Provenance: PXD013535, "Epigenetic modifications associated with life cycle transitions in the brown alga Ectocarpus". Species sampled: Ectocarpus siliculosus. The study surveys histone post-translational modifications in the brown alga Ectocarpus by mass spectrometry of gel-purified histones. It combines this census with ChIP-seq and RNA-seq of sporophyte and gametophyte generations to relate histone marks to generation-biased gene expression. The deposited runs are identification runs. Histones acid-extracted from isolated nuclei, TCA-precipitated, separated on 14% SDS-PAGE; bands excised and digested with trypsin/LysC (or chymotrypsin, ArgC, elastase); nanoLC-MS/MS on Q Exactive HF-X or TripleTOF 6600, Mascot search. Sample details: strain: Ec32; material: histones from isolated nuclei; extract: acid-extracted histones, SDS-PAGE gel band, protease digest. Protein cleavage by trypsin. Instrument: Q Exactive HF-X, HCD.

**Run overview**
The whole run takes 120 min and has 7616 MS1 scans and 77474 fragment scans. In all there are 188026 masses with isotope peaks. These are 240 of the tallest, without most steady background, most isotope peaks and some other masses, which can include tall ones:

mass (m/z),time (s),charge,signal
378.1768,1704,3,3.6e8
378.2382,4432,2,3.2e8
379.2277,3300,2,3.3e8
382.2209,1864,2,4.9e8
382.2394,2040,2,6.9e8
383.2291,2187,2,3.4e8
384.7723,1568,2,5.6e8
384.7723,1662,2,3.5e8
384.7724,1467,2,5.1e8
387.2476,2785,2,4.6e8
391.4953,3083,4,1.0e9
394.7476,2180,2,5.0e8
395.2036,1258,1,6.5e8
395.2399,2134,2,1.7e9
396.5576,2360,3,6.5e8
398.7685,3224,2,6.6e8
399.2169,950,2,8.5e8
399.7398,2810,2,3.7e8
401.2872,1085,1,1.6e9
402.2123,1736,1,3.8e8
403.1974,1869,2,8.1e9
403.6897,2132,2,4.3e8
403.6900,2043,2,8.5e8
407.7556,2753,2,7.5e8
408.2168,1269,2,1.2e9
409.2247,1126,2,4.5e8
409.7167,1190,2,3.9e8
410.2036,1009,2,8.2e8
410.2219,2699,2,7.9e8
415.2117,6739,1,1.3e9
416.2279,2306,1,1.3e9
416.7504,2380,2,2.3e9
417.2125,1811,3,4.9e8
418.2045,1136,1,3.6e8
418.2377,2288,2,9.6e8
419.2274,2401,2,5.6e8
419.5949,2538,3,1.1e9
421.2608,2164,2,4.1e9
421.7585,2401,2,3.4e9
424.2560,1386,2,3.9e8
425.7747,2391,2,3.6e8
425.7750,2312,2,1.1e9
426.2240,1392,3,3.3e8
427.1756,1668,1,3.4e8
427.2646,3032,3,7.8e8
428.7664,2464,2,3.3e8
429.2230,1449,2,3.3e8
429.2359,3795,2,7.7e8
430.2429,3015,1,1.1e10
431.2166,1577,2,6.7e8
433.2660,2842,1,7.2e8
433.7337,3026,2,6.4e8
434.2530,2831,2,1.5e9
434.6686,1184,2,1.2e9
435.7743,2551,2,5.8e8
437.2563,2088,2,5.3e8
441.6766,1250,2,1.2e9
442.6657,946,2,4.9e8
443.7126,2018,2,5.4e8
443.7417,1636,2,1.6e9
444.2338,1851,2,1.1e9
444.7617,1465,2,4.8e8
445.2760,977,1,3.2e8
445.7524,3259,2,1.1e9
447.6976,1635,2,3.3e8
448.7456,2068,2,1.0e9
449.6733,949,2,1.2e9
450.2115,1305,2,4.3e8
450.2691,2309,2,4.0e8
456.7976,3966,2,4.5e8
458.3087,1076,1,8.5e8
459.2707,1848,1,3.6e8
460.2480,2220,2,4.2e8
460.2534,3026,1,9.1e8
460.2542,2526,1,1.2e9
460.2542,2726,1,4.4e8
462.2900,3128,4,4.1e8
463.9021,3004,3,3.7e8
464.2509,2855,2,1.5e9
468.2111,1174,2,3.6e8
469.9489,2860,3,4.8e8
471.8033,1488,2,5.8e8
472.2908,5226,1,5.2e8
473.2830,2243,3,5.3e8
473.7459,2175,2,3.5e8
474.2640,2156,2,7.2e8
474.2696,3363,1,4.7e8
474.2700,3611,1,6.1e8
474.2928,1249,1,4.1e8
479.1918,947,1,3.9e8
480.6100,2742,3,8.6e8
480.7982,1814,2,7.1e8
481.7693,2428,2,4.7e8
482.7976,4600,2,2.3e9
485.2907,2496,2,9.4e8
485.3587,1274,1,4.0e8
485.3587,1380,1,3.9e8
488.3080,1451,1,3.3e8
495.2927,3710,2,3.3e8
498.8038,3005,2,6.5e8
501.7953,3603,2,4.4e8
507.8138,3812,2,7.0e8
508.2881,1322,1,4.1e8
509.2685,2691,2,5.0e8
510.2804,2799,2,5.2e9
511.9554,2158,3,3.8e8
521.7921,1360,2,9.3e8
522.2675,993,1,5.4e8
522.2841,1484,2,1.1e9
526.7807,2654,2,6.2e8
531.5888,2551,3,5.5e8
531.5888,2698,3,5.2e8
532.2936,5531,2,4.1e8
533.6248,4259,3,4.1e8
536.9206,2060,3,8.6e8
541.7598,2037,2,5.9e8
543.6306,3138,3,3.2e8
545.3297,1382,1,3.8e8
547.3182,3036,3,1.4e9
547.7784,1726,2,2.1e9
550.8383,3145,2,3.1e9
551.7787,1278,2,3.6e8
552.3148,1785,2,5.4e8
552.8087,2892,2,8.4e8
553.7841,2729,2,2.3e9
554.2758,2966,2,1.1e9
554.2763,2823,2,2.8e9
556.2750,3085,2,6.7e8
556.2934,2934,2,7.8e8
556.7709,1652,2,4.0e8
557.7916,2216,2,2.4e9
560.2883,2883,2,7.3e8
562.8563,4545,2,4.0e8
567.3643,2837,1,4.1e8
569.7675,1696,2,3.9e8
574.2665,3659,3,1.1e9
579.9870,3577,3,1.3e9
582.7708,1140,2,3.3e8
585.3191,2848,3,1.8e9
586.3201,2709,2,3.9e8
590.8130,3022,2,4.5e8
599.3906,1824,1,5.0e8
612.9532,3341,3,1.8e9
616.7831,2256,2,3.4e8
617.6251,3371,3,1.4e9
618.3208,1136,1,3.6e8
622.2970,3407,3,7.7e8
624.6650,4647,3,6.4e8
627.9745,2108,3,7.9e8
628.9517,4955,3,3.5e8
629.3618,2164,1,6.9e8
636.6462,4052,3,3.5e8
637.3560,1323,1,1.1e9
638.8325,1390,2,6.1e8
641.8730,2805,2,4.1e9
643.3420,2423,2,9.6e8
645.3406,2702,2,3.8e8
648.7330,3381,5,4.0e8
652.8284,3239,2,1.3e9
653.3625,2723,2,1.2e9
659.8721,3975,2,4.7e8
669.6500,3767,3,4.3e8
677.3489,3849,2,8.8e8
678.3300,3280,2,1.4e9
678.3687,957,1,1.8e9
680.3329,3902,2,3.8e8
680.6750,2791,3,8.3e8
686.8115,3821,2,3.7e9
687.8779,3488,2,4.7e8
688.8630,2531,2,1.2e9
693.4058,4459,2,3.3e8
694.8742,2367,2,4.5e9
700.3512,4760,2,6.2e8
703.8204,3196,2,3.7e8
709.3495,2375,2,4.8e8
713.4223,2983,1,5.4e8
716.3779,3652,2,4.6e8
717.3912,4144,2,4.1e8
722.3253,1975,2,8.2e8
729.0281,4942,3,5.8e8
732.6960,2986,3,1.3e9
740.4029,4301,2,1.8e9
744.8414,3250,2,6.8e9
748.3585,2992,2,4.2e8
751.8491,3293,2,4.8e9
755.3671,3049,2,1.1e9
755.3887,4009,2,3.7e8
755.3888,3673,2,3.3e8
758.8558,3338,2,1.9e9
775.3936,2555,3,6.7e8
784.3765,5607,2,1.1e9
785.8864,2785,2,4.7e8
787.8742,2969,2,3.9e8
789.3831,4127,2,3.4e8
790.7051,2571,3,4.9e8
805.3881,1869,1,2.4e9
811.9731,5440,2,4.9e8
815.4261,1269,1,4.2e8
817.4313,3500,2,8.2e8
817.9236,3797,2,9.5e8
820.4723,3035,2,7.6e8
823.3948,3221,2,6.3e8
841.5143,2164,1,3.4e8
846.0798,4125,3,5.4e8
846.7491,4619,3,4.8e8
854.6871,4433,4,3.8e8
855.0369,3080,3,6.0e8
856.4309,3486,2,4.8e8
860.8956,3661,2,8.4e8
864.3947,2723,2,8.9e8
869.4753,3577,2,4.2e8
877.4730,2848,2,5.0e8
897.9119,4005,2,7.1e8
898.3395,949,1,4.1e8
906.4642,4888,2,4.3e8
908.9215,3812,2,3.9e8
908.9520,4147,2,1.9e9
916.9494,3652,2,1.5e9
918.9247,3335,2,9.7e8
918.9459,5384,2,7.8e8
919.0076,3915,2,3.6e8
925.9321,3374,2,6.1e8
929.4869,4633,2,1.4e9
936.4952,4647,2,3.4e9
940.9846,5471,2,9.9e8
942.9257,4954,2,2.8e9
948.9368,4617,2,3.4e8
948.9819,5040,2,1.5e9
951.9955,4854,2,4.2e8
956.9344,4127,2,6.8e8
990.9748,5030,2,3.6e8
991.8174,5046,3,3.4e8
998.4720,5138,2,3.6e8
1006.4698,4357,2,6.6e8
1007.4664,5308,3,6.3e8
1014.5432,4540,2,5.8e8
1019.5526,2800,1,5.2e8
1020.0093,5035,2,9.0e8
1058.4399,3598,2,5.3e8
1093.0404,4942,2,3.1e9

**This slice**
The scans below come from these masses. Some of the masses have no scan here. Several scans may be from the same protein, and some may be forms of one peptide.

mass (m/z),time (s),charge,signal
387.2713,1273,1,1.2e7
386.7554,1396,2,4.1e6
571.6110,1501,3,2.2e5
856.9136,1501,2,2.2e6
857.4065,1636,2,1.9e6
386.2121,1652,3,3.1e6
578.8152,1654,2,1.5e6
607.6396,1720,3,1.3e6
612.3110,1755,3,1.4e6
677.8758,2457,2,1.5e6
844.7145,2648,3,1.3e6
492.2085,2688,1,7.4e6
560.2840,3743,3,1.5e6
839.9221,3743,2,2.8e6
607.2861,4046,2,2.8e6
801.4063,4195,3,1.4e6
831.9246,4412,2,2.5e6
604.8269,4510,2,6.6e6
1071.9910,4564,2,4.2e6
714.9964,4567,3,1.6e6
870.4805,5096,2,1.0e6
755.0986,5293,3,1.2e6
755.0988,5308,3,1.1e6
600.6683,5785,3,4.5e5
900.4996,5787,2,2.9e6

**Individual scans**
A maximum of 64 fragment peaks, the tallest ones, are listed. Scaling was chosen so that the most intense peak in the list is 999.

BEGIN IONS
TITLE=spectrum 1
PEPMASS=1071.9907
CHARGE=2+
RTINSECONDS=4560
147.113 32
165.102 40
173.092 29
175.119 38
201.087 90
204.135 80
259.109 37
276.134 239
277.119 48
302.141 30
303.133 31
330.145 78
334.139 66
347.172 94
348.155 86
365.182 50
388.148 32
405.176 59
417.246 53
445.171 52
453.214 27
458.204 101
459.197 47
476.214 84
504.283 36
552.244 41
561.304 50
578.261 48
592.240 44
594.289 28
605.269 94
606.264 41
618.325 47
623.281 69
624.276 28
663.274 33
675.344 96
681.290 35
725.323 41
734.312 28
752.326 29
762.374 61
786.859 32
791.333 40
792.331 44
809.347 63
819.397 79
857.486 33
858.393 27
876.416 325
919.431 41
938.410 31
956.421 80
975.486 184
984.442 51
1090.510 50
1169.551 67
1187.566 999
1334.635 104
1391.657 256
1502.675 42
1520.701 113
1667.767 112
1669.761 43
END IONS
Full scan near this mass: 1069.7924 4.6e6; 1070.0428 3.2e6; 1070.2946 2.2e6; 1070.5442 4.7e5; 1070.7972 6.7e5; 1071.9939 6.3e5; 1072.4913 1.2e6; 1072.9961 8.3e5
Explained peaks:
147.113	y1
204.135	y2
417.246	y5
504.283	y6
561.304	y7
618.325	y8
675.344	y9
762.374	y10
819.397	y11
876.416	y12
975.486	y13
1090.510	y14
1187.566	y15
594.289	y15²⁺
1334.635	y16
1391.657	y17
1520.701	y18
1667.767	y19
201.087	b2
348.155	b3
476.214	b4
623.281	b5
752.326	b6
809.347	b7
956.421	b8
1169.551	y15-H2O
1502.675	y18-H2O
330.145	b3-H2O
458.204	b4-H2O
605.269	b5-H2O
734.312	b6-H2O
791.333	b7-H2O
938.410	b8-H2O
173.092	a2
259.109	int(FE-H2O)
276.134	int(FQ)
277.119	int(FE)
334.139	int(FEG)
347.172	int(AFQ)
405.176	int(QFE)
552.244	int(FQFE)
First choice: EAFQFEGFPDVGGSGGGSGGVGK
Match confidence: firm, 99%
From: Transmembrane protein (Esi_0270_0013, D7FUI3)

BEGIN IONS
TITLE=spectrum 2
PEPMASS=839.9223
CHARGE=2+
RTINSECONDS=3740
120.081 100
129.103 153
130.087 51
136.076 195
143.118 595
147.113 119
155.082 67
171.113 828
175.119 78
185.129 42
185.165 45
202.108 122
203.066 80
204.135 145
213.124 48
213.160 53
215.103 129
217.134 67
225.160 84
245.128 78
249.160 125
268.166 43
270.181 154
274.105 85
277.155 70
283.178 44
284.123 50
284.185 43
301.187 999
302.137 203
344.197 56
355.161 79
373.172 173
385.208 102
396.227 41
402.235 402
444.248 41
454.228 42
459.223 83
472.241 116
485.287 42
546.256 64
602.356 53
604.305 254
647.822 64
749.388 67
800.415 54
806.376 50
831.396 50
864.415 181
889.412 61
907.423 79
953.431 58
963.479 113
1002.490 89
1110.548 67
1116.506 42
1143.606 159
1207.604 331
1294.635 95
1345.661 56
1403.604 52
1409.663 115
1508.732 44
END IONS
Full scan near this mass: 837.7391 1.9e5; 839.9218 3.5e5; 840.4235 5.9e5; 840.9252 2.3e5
Explained peaks:
147.113	y1
204.135	y2
301.187	y3
402.235	y4
602.356	y6
749.388	y7
864.415	y8
963.479	y9
1110.548	y10
1207.604	y11
604.305	y11²⁺
1294.635	y12
647.822	y12²⁺
1409.663	y13
1508.732	y14
171.113	b2
270.181	b3
385.208	b4
472.241	b5
129.103	y1-H2O
130.087	y1-NH3
283.178	y3-H2O
800.415	y8-CH4SO
1143.606	y11-CH4SO
1345.661	y13-CH4SO
454.228	b5-H2O
143.118	a2
444.248	a5
155.082	int(PG)
203.066	int(DS)
215.103	int(VD)
217.134	int(PF-CO)
245.128	int(PF)
284.123	int(VDS-H2O)
302.137	int(VDS)
344.197	int(PFV)
459.223	int(PFVD)
120.081	imm F
First choice: AVVDSPFVDM[Oxidation]TVTPGK
Match confidence: firm, 99%
From: Uncharacterized protein (Esi_0149_0035, D7FKV4)

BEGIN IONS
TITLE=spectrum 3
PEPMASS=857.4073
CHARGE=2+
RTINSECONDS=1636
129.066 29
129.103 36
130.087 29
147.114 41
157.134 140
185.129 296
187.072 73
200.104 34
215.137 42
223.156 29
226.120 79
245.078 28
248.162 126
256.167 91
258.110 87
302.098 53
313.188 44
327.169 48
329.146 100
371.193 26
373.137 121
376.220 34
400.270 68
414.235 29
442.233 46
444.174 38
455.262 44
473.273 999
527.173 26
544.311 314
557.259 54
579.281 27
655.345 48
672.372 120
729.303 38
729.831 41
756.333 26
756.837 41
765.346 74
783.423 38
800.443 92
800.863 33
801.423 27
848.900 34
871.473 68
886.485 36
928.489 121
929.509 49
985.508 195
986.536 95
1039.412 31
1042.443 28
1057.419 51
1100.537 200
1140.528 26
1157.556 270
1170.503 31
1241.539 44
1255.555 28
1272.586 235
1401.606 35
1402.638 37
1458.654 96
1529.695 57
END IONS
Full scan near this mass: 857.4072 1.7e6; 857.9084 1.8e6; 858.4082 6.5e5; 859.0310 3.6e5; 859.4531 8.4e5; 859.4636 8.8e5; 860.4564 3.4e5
Explained peaks:
147.114	y1
248.162	y2
376.220	y3
473.273	y4
544.311	y5
672.372	y6
871.473	y8
928.489	y9
985.508	y10
1100.537	y11
1157.556	y12
579.281	y12²⁺
1272.586	y13
1458.654	y15
729.831	y15²⁺
1529.695	y16
765.346	y16²⁺
800.863	y17²⁺
185.129	b2
256.167	b3
313.188	b4
442.233	b5
557.259	b6
729.303	b8
1042.443	b12
1170.503	b13
1241.539	b14
129.103	y1-H2O
130.087	y1-NH3
455.262	y4-H2O
655.345	y6-NH3
1140.528	y12-NH3
1255.555	y13-NH3
756.333	y16-H2O²⁺
756.837	y16-NH3²⁺
157.134	a2
414.235	a5
848.900	precursor-NH3²⁺
129.066	int(AG)
187.072	int(GE)
200.104	int(AQ)
226.120	int(PQ)
245.078	int(ED)
258.110	int(AGE)
302.098	int(GED)
327.169	int(PQT)
329.146	int(AAGE)
373.137	int(AGED)
First choice: IAAGEDGN[Deamidated]GGAQQAPQTK
Match confidence: firm, 99%
From: Transmembrane protein (Esi_0270_0013, D7FUI3)

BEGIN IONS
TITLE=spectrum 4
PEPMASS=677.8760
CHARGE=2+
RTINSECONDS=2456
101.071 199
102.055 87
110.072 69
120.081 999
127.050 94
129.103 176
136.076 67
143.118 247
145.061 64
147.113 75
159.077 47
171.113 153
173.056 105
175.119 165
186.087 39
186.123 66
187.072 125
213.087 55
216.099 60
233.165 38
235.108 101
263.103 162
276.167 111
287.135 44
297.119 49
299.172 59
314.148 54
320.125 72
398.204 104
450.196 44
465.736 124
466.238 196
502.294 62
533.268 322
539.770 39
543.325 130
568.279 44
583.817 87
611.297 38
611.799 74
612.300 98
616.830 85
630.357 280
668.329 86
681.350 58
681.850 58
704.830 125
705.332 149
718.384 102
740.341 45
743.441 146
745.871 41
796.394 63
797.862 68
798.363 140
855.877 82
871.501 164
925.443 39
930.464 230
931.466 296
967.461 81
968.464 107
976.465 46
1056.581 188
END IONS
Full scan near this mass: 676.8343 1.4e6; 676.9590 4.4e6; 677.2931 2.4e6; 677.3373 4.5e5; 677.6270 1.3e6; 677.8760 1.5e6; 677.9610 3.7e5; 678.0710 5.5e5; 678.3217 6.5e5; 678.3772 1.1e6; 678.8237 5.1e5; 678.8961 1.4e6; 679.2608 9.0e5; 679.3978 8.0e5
Explained peaks:
175.119	y1
543.325	y5
630.357	y6
743.441	y7
871.501	y8
1056.581	y10
171.113	b2
299.172	b3
583.817	y11-H2O²⁺
466.238	b5-H2O
143.118	a2
314.148	int(QGQ)
101.071	imm Q
First choice: GLQGQQISPTAVR
Match confidence: firm, 99%
From: Similar to U3 small nucleolar RNA interacting protein 2 (Esi_0199_0059, D7FPV1)

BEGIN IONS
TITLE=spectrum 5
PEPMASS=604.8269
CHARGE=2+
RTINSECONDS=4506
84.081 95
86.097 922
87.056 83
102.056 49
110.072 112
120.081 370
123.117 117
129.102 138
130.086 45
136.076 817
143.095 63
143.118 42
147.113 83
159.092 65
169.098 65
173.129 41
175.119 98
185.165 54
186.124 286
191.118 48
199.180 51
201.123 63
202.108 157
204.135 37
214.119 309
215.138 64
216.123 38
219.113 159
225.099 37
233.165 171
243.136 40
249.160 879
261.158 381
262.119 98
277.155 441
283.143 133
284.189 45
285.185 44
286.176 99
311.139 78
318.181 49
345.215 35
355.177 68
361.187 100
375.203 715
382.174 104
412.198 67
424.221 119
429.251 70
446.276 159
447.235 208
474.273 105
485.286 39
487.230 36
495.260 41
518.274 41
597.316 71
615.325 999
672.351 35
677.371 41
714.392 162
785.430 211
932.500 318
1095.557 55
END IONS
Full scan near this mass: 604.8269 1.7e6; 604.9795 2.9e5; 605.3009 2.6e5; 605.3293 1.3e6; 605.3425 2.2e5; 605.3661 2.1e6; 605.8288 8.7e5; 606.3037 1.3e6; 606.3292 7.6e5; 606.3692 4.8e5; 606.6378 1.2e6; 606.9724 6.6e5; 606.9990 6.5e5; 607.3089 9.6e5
Explained peaks:
147.113	y1
204.135	y2
261.158	y3
447.235	y4
518.274	y5
615.325	y6
714.392	y7
785.430	y8
932.500	y9
1095.557	y10
277.155	b2
424.221	b3
495.260	b4
129.102	y1-H2O
130.086	y1-NH3
186.124	y2-H2O
249.160	a2
169.098	int(PA)
191.118	int(FA-CO)
219.113	int(FA)
283.143	int(YF-CO)
311.139	int(YF)
318.181	int(FAV)
355.177	int(PAW)
382.174	int(YFA)
412.198	int(PAWG)
84.081	imm K-NH3
86.097	imm L/I
120.081	imm F
136.076	imm Y
159.092	imm W
First choice: IYFAVPAWGGK
Match confidence: firm, 99%
From: Uncharacterized protein (Esi_0149_0035, D7FKV4)

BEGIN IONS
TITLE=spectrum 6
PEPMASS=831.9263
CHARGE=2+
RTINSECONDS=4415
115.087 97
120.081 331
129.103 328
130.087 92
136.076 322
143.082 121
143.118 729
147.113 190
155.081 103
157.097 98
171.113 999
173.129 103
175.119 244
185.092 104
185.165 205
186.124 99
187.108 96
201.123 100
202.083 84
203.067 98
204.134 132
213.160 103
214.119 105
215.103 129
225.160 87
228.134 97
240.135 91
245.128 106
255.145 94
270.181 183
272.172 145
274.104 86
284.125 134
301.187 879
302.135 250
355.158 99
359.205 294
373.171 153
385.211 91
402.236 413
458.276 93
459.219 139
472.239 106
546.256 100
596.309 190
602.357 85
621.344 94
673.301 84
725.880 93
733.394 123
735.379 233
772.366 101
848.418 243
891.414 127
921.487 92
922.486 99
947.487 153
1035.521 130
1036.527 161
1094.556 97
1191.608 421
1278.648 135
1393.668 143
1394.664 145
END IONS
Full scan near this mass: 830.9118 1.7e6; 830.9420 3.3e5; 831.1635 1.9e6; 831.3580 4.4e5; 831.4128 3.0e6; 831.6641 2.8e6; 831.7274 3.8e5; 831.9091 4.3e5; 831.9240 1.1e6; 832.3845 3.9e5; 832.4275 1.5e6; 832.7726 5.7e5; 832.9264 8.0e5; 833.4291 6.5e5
Relative to scan 2, this peptide measures about 15.99 Da lighter. Shared peaks include that scan's b3, b4, b5, y1, y2, y3, y4 and y6. Shifted by that mass: scan 2's y7 to 733.394, y8 to 848.418, y9 to 947.487, y10 to 1094.556, y11 to 1191.608.
Explained peaks:
147.113	y1
204.134	y2
301.187	y3
402.236	y4
602.357	y6
733.394	y7
848.418	y8
947.487	y9
1094.556	y10
1191.608	y11
596.309	y11²⁺
1278.648	y12
1393.668	y13
171.113	b2
270.181	b3
385.211	b4
472.239	b5
129.103	y1-H2O
130.087	y1-NH3
186.124	y2-H2O
187.108	y2-NH3
143.118	a2
155.081	int(PG)
157.097	int(SP-CO)
173.129	int(TV-CO)
185.092	int(SP)
201.123	int(TV)
203.067	int(DS)
215.103	int(VD)
245.128	int(PF)
284.125	int(VDS-H2O)
302.135	int(VDS)
120.081	imm F
1394.664	y13 iso1
First choice: AVVDSPFVDMTVTPGK
Match confidence: firm, 99%
From: Uncharacterized protein (Esi_0149_0035, D7FKV4)
Likely co-fragmented peptide: AAEYM[Oxidation]THAPLGSLNSVGGVATEINSVNYVSPR, 4+, precursor 830.91. Ions: b2 143.082, y1 175.119, y2 272.172, y3 359.205, y4 458.276, y6 735.379, y9 1035.521

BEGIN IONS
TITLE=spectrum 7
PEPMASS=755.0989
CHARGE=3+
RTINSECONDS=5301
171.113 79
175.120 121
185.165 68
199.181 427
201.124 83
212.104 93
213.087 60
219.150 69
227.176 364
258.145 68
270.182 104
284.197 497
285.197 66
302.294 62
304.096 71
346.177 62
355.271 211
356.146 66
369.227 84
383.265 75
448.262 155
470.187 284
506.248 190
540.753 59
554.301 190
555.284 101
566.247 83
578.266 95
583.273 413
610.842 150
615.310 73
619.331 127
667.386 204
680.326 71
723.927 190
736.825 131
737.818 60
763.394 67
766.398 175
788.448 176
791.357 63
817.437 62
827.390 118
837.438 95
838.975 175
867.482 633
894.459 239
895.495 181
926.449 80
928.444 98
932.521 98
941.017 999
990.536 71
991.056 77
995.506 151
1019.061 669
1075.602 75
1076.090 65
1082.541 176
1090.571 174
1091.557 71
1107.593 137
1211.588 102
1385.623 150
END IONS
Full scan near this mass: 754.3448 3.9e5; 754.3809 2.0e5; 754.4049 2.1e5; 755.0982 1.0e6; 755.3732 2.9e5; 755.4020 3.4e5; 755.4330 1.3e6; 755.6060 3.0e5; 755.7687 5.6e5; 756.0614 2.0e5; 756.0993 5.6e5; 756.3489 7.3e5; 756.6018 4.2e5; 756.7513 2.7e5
Explained peaks:
175.120	y1
369.227	y3
448.262	y8²⁺
1107.593	y10
554.301	y10²⁺
610.842	y11²⁺
667.386	y12²⁺
723.927	y13²⁺
788.448	y14²⁺
838.975	y15²⁺
867.482	y16²⁺
941.017	y17²⁺
1019.061	y19²⁺
1075.602	y20²⁺
227.176	b2
284.197	b3
383.265	b4
1090.571	y10-NH3
199.181	a2
355.271	a4
171.113	int(LG)
213.087	int(PD)
270.182	int(LGV)
470.187	int(PDAEG)
First choice: ILGVFGTELLIPDAEGRLPPR
Match confidence: firm, 99%
From: Uncharacterized protein (Esi_0149_0035, D7FKV4)

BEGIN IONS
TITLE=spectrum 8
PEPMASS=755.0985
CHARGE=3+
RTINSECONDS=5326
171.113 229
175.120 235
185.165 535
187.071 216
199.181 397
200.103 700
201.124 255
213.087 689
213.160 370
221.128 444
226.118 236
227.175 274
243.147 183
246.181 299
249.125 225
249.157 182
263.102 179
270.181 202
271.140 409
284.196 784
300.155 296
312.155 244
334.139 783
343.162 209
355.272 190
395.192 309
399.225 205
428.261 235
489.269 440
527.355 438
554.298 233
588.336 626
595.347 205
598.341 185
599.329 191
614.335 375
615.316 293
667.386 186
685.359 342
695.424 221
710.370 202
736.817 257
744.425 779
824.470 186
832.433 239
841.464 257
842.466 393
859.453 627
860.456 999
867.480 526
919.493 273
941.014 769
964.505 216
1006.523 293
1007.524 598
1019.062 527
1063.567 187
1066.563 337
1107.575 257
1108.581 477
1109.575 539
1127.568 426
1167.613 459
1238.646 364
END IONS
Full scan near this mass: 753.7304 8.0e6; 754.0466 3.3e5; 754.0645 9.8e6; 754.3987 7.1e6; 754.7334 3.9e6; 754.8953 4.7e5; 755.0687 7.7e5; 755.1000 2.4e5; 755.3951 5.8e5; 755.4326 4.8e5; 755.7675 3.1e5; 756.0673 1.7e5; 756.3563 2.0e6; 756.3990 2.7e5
The same precursor as scan 7 and at about the same time. The peaks in common include scan 7's b3, y1, y10, y10²⁺, y12²⁺, y16²⁺, y17²⁺ and y19²⁺.
Explained peaks:
175.120	y1
695.424	y6
824.470	y7
1107.575	y10
554.298	y10²⁺
667.386	y12²⁺
867.480	y16²⁺
941.014	y17²⁺
1019.062	y19²⁺
227.175	b2
284.196	b3
199.181	a2
First choice: ILGVFGTELLIPDAEGRLPPR
Match confidence: good, 90%
From: Uncharacterized protein (Esi_0149_0035, D7FKV4)

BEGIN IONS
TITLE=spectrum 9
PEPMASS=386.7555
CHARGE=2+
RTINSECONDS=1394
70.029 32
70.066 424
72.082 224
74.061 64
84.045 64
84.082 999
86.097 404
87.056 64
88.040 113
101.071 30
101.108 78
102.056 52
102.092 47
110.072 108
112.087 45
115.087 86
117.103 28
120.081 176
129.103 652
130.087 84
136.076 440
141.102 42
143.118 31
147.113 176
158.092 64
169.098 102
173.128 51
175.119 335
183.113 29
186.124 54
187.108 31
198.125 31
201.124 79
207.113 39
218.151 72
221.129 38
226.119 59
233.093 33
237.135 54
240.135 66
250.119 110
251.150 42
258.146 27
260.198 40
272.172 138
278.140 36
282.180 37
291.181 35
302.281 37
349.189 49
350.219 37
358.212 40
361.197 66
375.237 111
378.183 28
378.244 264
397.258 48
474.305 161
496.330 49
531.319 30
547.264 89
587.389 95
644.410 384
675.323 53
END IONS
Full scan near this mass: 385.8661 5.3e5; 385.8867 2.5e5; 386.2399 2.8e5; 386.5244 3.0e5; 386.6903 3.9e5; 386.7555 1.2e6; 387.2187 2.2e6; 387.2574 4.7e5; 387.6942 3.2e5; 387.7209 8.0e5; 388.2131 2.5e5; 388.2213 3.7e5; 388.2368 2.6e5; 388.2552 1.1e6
Explained peaks:
175.119	y1
375.237	y3
474.305	y4
587.389	y5
644.410	y6
186.124	b2
158.092	y1-NH3
358.212	y3-NH3
169.098	b2-NH3
282.180	b3-NH3
101.108	a1
378.244	precursor-NH3²⁺
72.082	imm V
74.061	imm T
84.082	imm K-NH3
86.097	imm L/I
112.087	imm R-NH3
First choice: KGLVTVR
Match confidence: firm, 99%
From: Uncharacterized protein (Esi_0149_0035, D7FKV4)

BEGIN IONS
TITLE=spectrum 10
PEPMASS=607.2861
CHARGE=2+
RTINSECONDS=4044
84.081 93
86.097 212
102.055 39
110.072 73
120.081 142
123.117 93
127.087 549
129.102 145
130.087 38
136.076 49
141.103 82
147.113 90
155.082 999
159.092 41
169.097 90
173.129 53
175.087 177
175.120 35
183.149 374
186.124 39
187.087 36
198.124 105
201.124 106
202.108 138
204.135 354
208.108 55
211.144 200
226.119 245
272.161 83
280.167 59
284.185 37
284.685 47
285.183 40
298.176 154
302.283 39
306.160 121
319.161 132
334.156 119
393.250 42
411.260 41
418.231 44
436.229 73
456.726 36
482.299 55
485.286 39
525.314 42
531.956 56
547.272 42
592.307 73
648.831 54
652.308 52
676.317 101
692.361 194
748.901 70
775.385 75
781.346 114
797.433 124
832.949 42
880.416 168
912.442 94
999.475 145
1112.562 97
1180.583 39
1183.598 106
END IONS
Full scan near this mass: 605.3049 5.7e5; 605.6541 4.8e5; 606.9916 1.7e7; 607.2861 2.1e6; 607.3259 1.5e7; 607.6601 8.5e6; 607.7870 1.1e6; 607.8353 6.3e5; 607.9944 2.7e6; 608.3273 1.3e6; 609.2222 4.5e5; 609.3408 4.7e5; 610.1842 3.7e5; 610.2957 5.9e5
Explained peaks:
175.120	y1
436.229	y4
652.308	y6
781.346	y7
880.416	y8
334.156	b2
306.160	a2
102.055	imm E
120.081	imm F
159.092	imm W
First choice: FWVETDGFGR
Match confidence: good, 90%
From: Uncharacterized protein (Esi_0149_0035, D7FKV4)
Likely co-fragmented peptide: GPAPLSLALSHVEEVDGK, 3+, precursor 606.99. Ions: y1 147.113, b2 155.082, y2 204.135, b3 226.119, y3 319.161, y4 418.231, y5 547.272, y6 676.317, y7 775.385, y8 912.442, y9 999.475, y10 1112.562, y11 1183.598

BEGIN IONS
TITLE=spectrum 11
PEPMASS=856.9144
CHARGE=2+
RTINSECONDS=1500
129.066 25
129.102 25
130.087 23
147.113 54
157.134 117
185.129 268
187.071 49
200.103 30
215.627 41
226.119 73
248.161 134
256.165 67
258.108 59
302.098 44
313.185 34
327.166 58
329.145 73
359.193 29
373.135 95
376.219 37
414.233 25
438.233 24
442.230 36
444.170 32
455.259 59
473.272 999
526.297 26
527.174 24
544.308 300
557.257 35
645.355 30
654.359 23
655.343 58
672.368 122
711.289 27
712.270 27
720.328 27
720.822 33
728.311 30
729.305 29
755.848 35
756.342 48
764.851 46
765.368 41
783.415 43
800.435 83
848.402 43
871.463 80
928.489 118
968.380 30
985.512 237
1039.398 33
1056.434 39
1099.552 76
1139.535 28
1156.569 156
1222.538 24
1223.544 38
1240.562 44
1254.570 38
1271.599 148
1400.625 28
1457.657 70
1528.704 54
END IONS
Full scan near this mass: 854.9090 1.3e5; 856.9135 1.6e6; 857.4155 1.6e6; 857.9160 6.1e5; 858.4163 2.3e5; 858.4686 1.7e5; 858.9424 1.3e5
Relative to scan 3, the neutral mass is about 0.99 Da lighter. Shared peaks include that scan's y2, y3, y4, y5, y6, y8, y9 and y10. Shifted by that mass: that scan's b14 to 1240.562, y11 to 1099.552, y12 to 1156.569, y13 to 1271.599, y15 to 1457.657.
Explained peaks:
147.113	y1
248.161	y2
376.219	y3
473.272	y4
544.308	y5
672.368	y6
871.463	y8
928.489	y9
985.512	y10
1099.552	y11
1156.569	y12
1271.599	y13
1457.657	y15
1528.704	y16
764.851	y16²⁺
185.129	b2
256.165	b3
313.185	b4
442.230	b5
557.257	b6
1240.562	b14
129.102	y1-H2O
130.087	y1-NH3
359.193	y3-NH3
455.259	y4-H2O
526.297	y5-H2O
654.359	y6-H2O
655.343	y6-NH3
1139.535	y12-NH3
1254.570	y13-NH3
720.328	y15-H2O²⁺
720.822	y15-NH3²⁺
755.848	y16-H2O²⁺
756.342	y16-NH3²⁺
711.289	b8-NH3
1222.538	b14-H2O
157.134	a2
414.233	a5
848.402	precursor-NH3²⁺
129.066	int(AG)
187.071	int(GE)
200.103	int(AQ)
226.119	int(PQ)
258.108	int(AGE)
302.098	int(GED)
327.166	int(PQT)
329.145	int(AAGE)
373.135	int(AGED)
First choice: IAAGEDGNGGAQQAPQTK
Match confidence: firm, 99%
From: Transmembrane protein (Esi_0270_0013, D7FUI3)

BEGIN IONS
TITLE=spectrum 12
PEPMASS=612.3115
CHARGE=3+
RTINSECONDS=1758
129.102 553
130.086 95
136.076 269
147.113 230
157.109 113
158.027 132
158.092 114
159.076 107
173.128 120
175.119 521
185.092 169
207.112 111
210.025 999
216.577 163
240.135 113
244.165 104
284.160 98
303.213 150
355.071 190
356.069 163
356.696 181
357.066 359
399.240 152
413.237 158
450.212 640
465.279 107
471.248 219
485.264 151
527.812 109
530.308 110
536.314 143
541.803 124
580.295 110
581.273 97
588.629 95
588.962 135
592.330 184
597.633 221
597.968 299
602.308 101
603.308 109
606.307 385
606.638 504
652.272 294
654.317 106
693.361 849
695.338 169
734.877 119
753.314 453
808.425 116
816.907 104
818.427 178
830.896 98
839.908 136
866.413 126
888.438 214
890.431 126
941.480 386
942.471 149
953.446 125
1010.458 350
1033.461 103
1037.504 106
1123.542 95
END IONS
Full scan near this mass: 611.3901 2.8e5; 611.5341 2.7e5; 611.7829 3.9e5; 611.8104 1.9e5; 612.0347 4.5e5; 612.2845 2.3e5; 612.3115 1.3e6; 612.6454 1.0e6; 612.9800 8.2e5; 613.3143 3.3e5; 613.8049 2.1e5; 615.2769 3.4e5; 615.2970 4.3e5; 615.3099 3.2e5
Explained peaks:
175.119	y1
450.212	y3
652.272	y5
753.314	y6
953.446	y8
1010.458	y9
1123.542	y10
839.908	y15²⁺
157.109	b2²⁺
356.696	b6²⁺
413.237	b7²⁺
485.264	b9²⁺
541.803	b10²⁺
592.330	b11²⁺
693.361	b13²⁺
158.092	y1-NH3
734.877	b14-H2O²⁺
606.307	precursor-H2O³⁺
606.638	precursor-NH3³⁺
First choice: RRPTNSLGSLTSDTC[Propionamide]R
Match confidence: fair, 75%
Other possibilities: other (speculative, 25%)
From: Uncharacterized protein (Esi_0149_0035, D7FKV4), if the peptide is right

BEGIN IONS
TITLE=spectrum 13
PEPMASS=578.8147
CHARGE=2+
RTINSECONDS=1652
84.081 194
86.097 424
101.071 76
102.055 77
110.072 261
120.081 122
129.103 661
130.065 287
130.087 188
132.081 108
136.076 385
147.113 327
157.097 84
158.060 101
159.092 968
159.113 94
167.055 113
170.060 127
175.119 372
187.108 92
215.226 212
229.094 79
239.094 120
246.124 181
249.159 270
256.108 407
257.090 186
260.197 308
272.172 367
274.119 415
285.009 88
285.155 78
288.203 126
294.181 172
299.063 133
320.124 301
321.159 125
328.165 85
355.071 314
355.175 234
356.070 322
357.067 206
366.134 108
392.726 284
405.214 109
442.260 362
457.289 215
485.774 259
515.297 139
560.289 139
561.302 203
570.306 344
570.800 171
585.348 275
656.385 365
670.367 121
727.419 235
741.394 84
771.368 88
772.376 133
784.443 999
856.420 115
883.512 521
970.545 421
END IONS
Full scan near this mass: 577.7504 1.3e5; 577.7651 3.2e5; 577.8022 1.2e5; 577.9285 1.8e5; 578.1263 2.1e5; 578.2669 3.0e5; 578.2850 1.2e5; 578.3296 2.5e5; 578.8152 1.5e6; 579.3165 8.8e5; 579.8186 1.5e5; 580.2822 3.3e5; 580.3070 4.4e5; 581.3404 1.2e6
Explained peaks:
175.119	y1
272.172	y2
457.289	y4
585.348	y5
656.385	y6
727.419	y7
784.443	y8
392.726	y8²⁺
883.512	y9
442.260	y9²⁺
970.545	y10
485.774	y10²⁺
274.119	b2
256.108	b2-H2O
355.175	b3-H2O
246.124	a2
570.306	precursor-NH3²⁺
129.103	int(VG-CO)
157.097	int(VG)
159.113	int(SV-CO)
187.108	int(SV)
84.081	imm K-NH3
101.071	imm Q
159.092	imm W
First choice: WSVGAAQGKPR
Match confidence: firm, 99%
From: Uncharacterized protein (Esi_0149_0035, D7FKV4)

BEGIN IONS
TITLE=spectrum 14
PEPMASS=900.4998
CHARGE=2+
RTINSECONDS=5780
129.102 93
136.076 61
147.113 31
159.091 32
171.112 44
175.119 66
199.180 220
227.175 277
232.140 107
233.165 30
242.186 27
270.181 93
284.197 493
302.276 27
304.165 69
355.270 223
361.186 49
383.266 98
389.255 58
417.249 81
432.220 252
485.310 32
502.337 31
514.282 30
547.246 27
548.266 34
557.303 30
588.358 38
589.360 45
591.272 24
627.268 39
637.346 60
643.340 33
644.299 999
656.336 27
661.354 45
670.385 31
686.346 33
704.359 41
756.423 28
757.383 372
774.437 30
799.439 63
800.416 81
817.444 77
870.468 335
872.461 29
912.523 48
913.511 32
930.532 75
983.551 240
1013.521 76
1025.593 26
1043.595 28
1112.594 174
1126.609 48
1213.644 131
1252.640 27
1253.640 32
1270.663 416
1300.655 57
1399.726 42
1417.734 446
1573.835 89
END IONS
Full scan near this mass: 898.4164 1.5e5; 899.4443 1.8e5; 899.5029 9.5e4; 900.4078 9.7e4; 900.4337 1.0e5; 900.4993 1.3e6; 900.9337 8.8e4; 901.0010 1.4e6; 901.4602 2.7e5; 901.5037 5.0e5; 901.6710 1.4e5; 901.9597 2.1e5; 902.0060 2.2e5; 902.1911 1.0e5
Compared with scan 8, the neutral mass is about 463.29 Da lighter. Shared peaks include that scan's b2, b3 and y1. Moved by the same mass: scan 8's y6 to 232.140 (y2 here), y7 to 361.186 (y3 here), y10 to 644.299 (y6 here).
Explained peaks:
175.119	y1
232.140	y2
361.186	y3
432.220	y4
547.246	y5
644.299	y6
757.383	y7
870.468	y8
983.551	y9
1112.594	y10
1213.644	y11
1270.663	y12
1417.734	y13
1573.835	y15
227.175	b2
284.197	b3
383.266	b4
817.444	b8
930.532	b9
627.268	y6-NH3
1253.640	y12-NH3
1399.726	y13-H2O
799.439	b8-H2O
912.523	b9-H2O
1025.593	b10-H2O
199.180	a2
355.270	a4
171.112	int(LG)
270.181	int(LGV)
304.165	int(GVF)
417.249	int(LGVF)
First choice: ILGVFGTELLIPDAEGR
Match confidence: firm, 99%
From: Uncharacterized protein (Esi_0149_0035, D7FKV4)

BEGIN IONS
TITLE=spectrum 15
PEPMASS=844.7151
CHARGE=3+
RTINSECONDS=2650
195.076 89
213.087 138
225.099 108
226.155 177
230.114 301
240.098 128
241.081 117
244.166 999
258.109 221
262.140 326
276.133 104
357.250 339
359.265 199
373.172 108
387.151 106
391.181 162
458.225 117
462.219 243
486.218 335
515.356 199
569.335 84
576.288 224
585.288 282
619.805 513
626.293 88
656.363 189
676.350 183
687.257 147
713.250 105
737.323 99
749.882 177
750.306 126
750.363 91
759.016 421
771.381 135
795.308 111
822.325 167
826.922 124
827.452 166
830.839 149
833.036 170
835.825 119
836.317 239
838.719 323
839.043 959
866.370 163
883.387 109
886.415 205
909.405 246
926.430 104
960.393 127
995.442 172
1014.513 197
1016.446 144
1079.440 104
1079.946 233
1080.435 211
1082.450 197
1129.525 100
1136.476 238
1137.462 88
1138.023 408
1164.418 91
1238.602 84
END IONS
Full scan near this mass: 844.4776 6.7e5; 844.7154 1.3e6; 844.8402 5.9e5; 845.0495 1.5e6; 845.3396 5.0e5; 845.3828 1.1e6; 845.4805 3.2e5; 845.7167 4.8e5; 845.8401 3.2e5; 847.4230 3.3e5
Explained peaks: none made
First choice: no confident match

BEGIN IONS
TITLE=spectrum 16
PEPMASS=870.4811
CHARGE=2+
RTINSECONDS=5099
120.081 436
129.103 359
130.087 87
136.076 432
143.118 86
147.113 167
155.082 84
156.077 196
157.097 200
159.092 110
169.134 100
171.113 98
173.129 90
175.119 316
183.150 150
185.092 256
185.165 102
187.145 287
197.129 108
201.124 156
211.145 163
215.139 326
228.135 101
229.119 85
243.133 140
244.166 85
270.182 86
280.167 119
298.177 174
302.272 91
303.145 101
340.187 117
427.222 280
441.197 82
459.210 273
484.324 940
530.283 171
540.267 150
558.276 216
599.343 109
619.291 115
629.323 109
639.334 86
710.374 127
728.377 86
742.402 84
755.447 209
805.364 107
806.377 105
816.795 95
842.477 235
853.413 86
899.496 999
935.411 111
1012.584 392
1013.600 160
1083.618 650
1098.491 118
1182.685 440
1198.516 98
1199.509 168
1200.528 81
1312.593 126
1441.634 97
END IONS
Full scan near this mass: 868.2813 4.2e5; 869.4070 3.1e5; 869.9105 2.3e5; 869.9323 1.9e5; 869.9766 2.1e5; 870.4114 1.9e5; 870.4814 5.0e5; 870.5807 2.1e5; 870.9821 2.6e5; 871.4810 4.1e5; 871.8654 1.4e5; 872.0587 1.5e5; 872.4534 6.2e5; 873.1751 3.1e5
Explained peaks:
175.119	y1
484.324	y4
755.447	y7
842.477	y8
899.496	y9
1012.584	y10
1083.618	y11
1182.685	y12
215.139	b2
459.210	b4
558.276	b5
728.377	b7
197.129	b2-H2O
441.197	b4-H2O
540.267	b5-H2O
639.334	b6-H2O
710.374	b7-H2O
187.145	a2
530.283	a5
129.103	int(GV-CO)
143.118	int(VA-CO)
157.097	int(GV)
171.113	int(VA)
243.133	int(LE)
270.182	int(VVA)
First choice: TLEDVVALGSGVDPVLR
Match confidence: firm, 99%
From: Uncharacterized protein (Esi_0282_0027, D7FUZ1)
Likely co-fragmented peptide: SPLELTYEWSTQFH, 2+, precursor 869.41. Ions: y1 156.077, b2 185.092, b3 298.177, y2 303.145, b4 427.222, y6 805.364, y9 1198.516

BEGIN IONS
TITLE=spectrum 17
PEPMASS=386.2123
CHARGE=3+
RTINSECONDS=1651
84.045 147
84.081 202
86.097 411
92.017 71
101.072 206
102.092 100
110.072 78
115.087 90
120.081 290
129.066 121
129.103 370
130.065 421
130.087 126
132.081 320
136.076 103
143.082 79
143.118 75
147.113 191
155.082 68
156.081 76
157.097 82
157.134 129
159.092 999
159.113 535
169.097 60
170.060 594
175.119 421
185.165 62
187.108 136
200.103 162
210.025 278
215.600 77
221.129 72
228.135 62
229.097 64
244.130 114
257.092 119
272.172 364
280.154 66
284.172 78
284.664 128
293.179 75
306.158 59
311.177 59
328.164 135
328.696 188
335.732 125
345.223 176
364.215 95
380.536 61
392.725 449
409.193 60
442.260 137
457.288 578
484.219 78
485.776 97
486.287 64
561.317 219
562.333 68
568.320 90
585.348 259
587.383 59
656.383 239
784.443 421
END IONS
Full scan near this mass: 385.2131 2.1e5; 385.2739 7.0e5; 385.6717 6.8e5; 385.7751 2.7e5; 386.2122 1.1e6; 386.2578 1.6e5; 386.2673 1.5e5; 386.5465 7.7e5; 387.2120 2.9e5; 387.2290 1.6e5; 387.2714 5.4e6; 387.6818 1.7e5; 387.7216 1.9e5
The same neutral mass as scan 13, at another charge and at about the same time. The peaks in common include that scan's y2, y4, y5, y6, y8, y8²⁺, y9²⁺ and y10²⁺.
Explained peaks:
175.119	y1
272.172	y2
457.288	y4
585.348	y5
293.179	y5²⁺
656.383	y6
328.696	y6²⁺
364.215	y7²⁺
784.443	y8
392.725	y8²⁺
442.260	y9²⁺
485.776	y10²⁺
568.320	y5-NH3
284.664	y5-NH3²⁺
380.536	precursor-NH3³⁺
200.103	int(GAA)
228.135	int(VGA)
244.130	int(SVG)
328.164	int(GAAQ)
84.045	imm Q-NH3
84.081	imm K-NH3
101.072	imm Q
159.092	imm W
First choice: WSVGAAQGKPR
Match confidence: firm, 99%
From: Uncharacterized protein (Esi_0149_0035, D7FKV4)

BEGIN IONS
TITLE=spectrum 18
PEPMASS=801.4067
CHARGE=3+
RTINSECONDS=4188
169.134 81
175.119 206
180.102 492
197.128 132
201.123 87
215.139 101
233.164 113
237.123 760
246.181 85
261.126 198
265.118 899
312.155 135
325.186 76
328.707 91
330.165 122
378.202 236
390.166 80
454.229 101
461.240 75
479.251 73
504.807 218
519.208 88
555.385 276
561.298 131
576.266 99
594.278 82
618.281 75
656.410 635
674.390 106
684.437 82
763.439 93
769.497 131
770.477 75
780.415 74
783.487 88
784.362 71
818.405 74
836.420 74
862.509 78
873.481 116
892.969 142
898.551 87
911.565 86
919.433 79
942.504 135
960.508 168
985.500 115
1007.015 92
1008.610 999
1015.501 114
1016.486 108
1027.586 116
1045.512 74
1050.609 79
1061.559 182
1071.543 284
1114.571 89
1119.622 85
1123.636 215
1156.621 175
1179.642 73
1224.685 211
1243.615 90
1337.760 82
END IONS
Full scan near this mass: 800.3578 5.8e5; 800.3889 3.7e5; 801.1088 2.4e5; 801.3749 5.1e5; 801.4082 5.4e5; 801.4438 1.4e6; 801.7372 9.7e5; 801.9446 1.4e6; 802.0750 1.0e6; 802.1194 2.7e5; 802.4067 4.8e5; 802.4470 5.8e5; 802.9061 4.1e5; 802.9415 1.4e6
Explained peaks:
175.119	y1
656.410	y6
328.707	y6²⁺
769.497	y7
898.551	y8
1027.586	y9
1156.621	y10
836.420	y14²⁺
892.969	y15²⁺
942.504	y16²⁺
1007.015	y17²⁺
1071.543	y18²⁺
261.126	b2
390.166	b3
519.208	b4
618.281	b5
197.128	b2-CH4SO
First choice: IM[Oxidation]EEVLEEEKEEELPAILSR
Match confidence: firm, 99%
From: Uncharacterized protein (Esi_0282_0027, D7FUZ1)
Likely co-fragmented peptide: AM[Oxidation]IAHFITGGVEVTSAQITAVDR, 3+, precursor 801.75. Ions: y5 561.298, y8 873.481, y9 960.508, b10 1015.501, y10 1061.559, b11 1114.571, b12 1243.615

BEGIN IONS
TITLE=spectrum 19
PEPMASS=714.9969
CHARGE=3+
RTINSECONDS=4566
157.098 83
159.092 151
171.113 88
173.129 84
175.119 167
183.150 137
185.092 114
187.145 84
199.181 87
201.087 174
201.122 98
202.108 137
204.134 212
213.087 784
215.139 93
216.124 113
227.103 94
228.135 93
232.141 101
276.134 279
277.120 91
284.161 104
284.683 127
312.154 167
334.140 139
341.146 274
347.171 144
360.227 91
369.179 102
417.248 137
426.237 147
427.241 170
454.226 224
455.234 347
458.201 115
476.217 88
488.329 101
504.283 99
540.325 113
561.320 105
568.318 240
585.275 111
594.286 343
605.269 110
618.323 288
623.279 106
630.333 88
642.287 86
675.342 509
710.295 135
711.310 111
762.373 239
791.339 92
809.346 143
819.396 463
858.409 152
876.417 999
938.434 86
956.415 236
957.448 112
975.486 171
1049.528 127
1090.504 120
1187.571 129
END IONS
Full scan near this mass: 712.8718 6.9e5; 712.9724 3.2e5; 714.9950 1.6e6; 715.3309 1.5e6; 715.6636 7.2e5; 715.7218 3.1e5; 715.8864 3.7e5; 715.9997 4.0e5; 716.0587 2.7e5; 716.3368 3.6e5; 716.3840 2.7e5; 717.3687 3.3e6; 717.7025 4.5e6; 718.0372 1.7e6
Same neutral mass as scan 1, at another charge and at about the same time. The peaks in common include scan 1's y9, y10, y11, y12, y13, y14, y15 and y15²⁺.
Explained peaks:
204.134	y2
360.227	y4
417.248	y5
504.283	y6
618.323	y8
675.342	y9
762.373	y10
819.396	y11
876.417	y12
975.486	y13
1090.504	y14
1187.571	y15
594.286	y15²⁺
201.087	b2
476.217	b4
623.279	b5
809.346	b7
956.415	b8
858.409	y12-H2O
585.275	y15-H2O²⁺
458.201	b4-H2O
605.269	b5-H2O
791.339	b7-H2O
157.098	int(VG)
185.092	int(PD-CO)
213.087	int(PD)
276.134	int(FQ)
277.120	int(FE)
312.154	int(PDV)
334.140	int(FEG)
347.171	int(AFQ)
369.179	int(PDVG)
First choice: EAFQFEGFPDVGGSGGGSGGVGK
Match confidence: firm, 99%
From: Transmembrane protein (Esi_0270_0013, D7FUI3)

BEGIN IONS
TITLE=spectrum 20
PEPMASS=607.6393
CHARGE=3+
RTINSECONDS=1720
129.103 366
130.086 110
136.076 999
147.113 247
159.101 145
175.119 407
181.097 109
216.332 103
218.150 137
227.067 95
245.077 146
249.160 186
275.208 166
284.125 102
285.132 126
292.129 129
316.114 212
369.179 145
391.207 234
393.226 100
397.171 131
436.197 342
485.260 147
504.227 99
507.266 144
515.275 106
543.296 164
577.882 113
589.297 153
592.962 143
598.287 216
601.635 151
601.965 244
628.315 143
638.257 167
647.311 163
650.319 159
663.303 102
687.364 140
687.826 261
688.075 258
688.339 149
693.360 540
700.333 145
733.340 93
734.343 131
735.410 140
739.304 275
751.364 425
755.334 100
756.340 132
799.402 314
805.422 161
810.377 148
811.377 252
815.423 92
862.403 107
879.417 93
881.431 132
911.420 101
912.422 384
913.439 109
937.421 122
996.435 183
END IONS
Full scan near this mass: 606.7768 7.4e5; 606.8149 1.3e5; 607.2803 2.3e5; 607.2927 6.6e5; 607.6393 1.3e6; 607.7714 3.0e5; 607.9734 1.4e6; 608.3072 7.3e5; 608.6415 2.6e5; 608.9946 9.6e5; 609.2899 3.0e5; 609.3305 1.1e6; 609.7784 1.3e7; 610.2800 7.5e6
Explained peaks:
175.119	y1
436.197	y3
638.257	y5
739.304	y6
996.435	y9
485.260	b9²⁺
693.360	b13²⁺
601.635	precursor-H2O³⁺
601.965	precursor-NH3³⁺
First choice: RRPTNSLGSLTSDTC[Carbamidomethyl]R
Match confidence: good, 90%
From: Uncharacterized protein (Esi_0149_0035, D7FKV4)

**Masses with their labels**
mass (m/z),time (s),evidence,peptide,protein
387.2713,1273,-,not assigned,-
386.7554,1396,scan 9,KGLVTVR,Uncharacterized protein (D7FKV4)
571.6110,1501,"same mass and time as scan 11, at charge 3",IAAGEDGNGGAQQAPQTK,Transmembrane protein (D7FUI3)
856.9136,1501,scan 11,IAAGEDGNGGAQQAPQTK,Transmembrane protein (D7FUI3)
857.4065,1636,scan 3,IAAGEDGN[Deamidated]GGAQQAPQTK,Transmembrane protein (D7FUI3)
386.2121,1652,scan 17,WSVGAAQGKPR,Uncharacterized protein (D7FKV4)
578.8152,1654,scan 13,WSVGAAQGKPR,Uncharacterized protein (D7FKV4)
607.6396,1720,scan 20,RRPTNSLGSLTSDTC[Carbamidomethyl]R,Uncharacterized protein (D7FKV4)
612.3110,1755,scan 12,RRPTNSLGSLTSDTC[Propionamide]R (uncertain),"Uncharacterized protein (D7FKV4), if the peptide is right"
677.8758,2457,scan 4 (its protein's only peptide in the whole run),GLQGQQISPTAVR,Similar to U3 small nucleolar RNA interacting protein 2 (D7FPV1) (rests on one peptide)
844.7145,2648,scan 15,not assigned,-
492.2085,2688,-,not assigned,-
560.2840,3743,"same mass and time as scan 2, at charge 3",AVVDSPFVDM[Oxidation]TVTPGK,Uncharacterized protein (D7FKV4)
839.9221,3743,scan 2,AVVDSPFVDM[Oxidation]TVTPGK,Uncharacterized protein (D7FKV4)
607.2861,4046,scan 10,FWVETDGFGR,Uncharacterized protein (D7FKV4)
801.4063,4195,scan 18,IM[Oxidation]EEVLEEEKEEELPAILSR,Uncharacterized protein (D7FUZ1)
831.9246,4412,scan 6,AVVDSPFVDMTVTPGK,Uncharacterized protein (D7FKV4)
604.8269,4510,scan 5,IYFAVPAWGGK,Uncharacterized protein (D7FKV4)
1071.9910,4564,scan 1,EAFQFEGFPDVGGSGGGSGGVGK,Transmembrane protein (D7FUI3)
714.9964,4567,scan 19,EAFQFEGFPDVGGSGGGSGGVGK,Transmembrane protein (D7FUI3)
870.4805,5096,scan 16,TLEDVVALGSGVDPVLR,Uncharacterized protein (D7FUZ1)
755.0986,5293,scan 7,ILGVFGTELLIPDAEGRLPPR,Uncharacterized protein (D7FKV4)
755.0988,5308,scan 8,ILGVFGTELLIPDAEGRLPPR,Uncharacterized protein (D7FKV4)
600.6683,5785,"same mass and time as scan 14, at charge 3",ILGVFGTELLIPDAEGR,Uncharacterized protein (D7FKV4)
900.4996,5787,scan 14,ILGVFGTELLIPDAEGR,Uncharacterized protein (D7FKV4)

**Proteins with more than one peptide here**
- Scans 1, 3, 11 and 19: 2 peptides of Transmembrane protein (Esi_0270_0013, D7FUI3). These scans cover residues 129-146 and 157-179 of its 186 residues.
- Scans 2, 5, 6, 7, 8, 9, 10, 13, 14, 17 and 20: 8 peptides of Uncharacterized protein (Esi_0149_0035, D7FKV4). These scans cover residues 54-106, 116-126, 130-136 and 148-168 of its 184 residues. Scan 12 may belong here too.
- Scans 16 and 18: 2 peptides of Uncharacterized protein (Esi_0282_0027, D7FUZ1). These scans cover residues 229-248 and 443-459 of its 491 residues.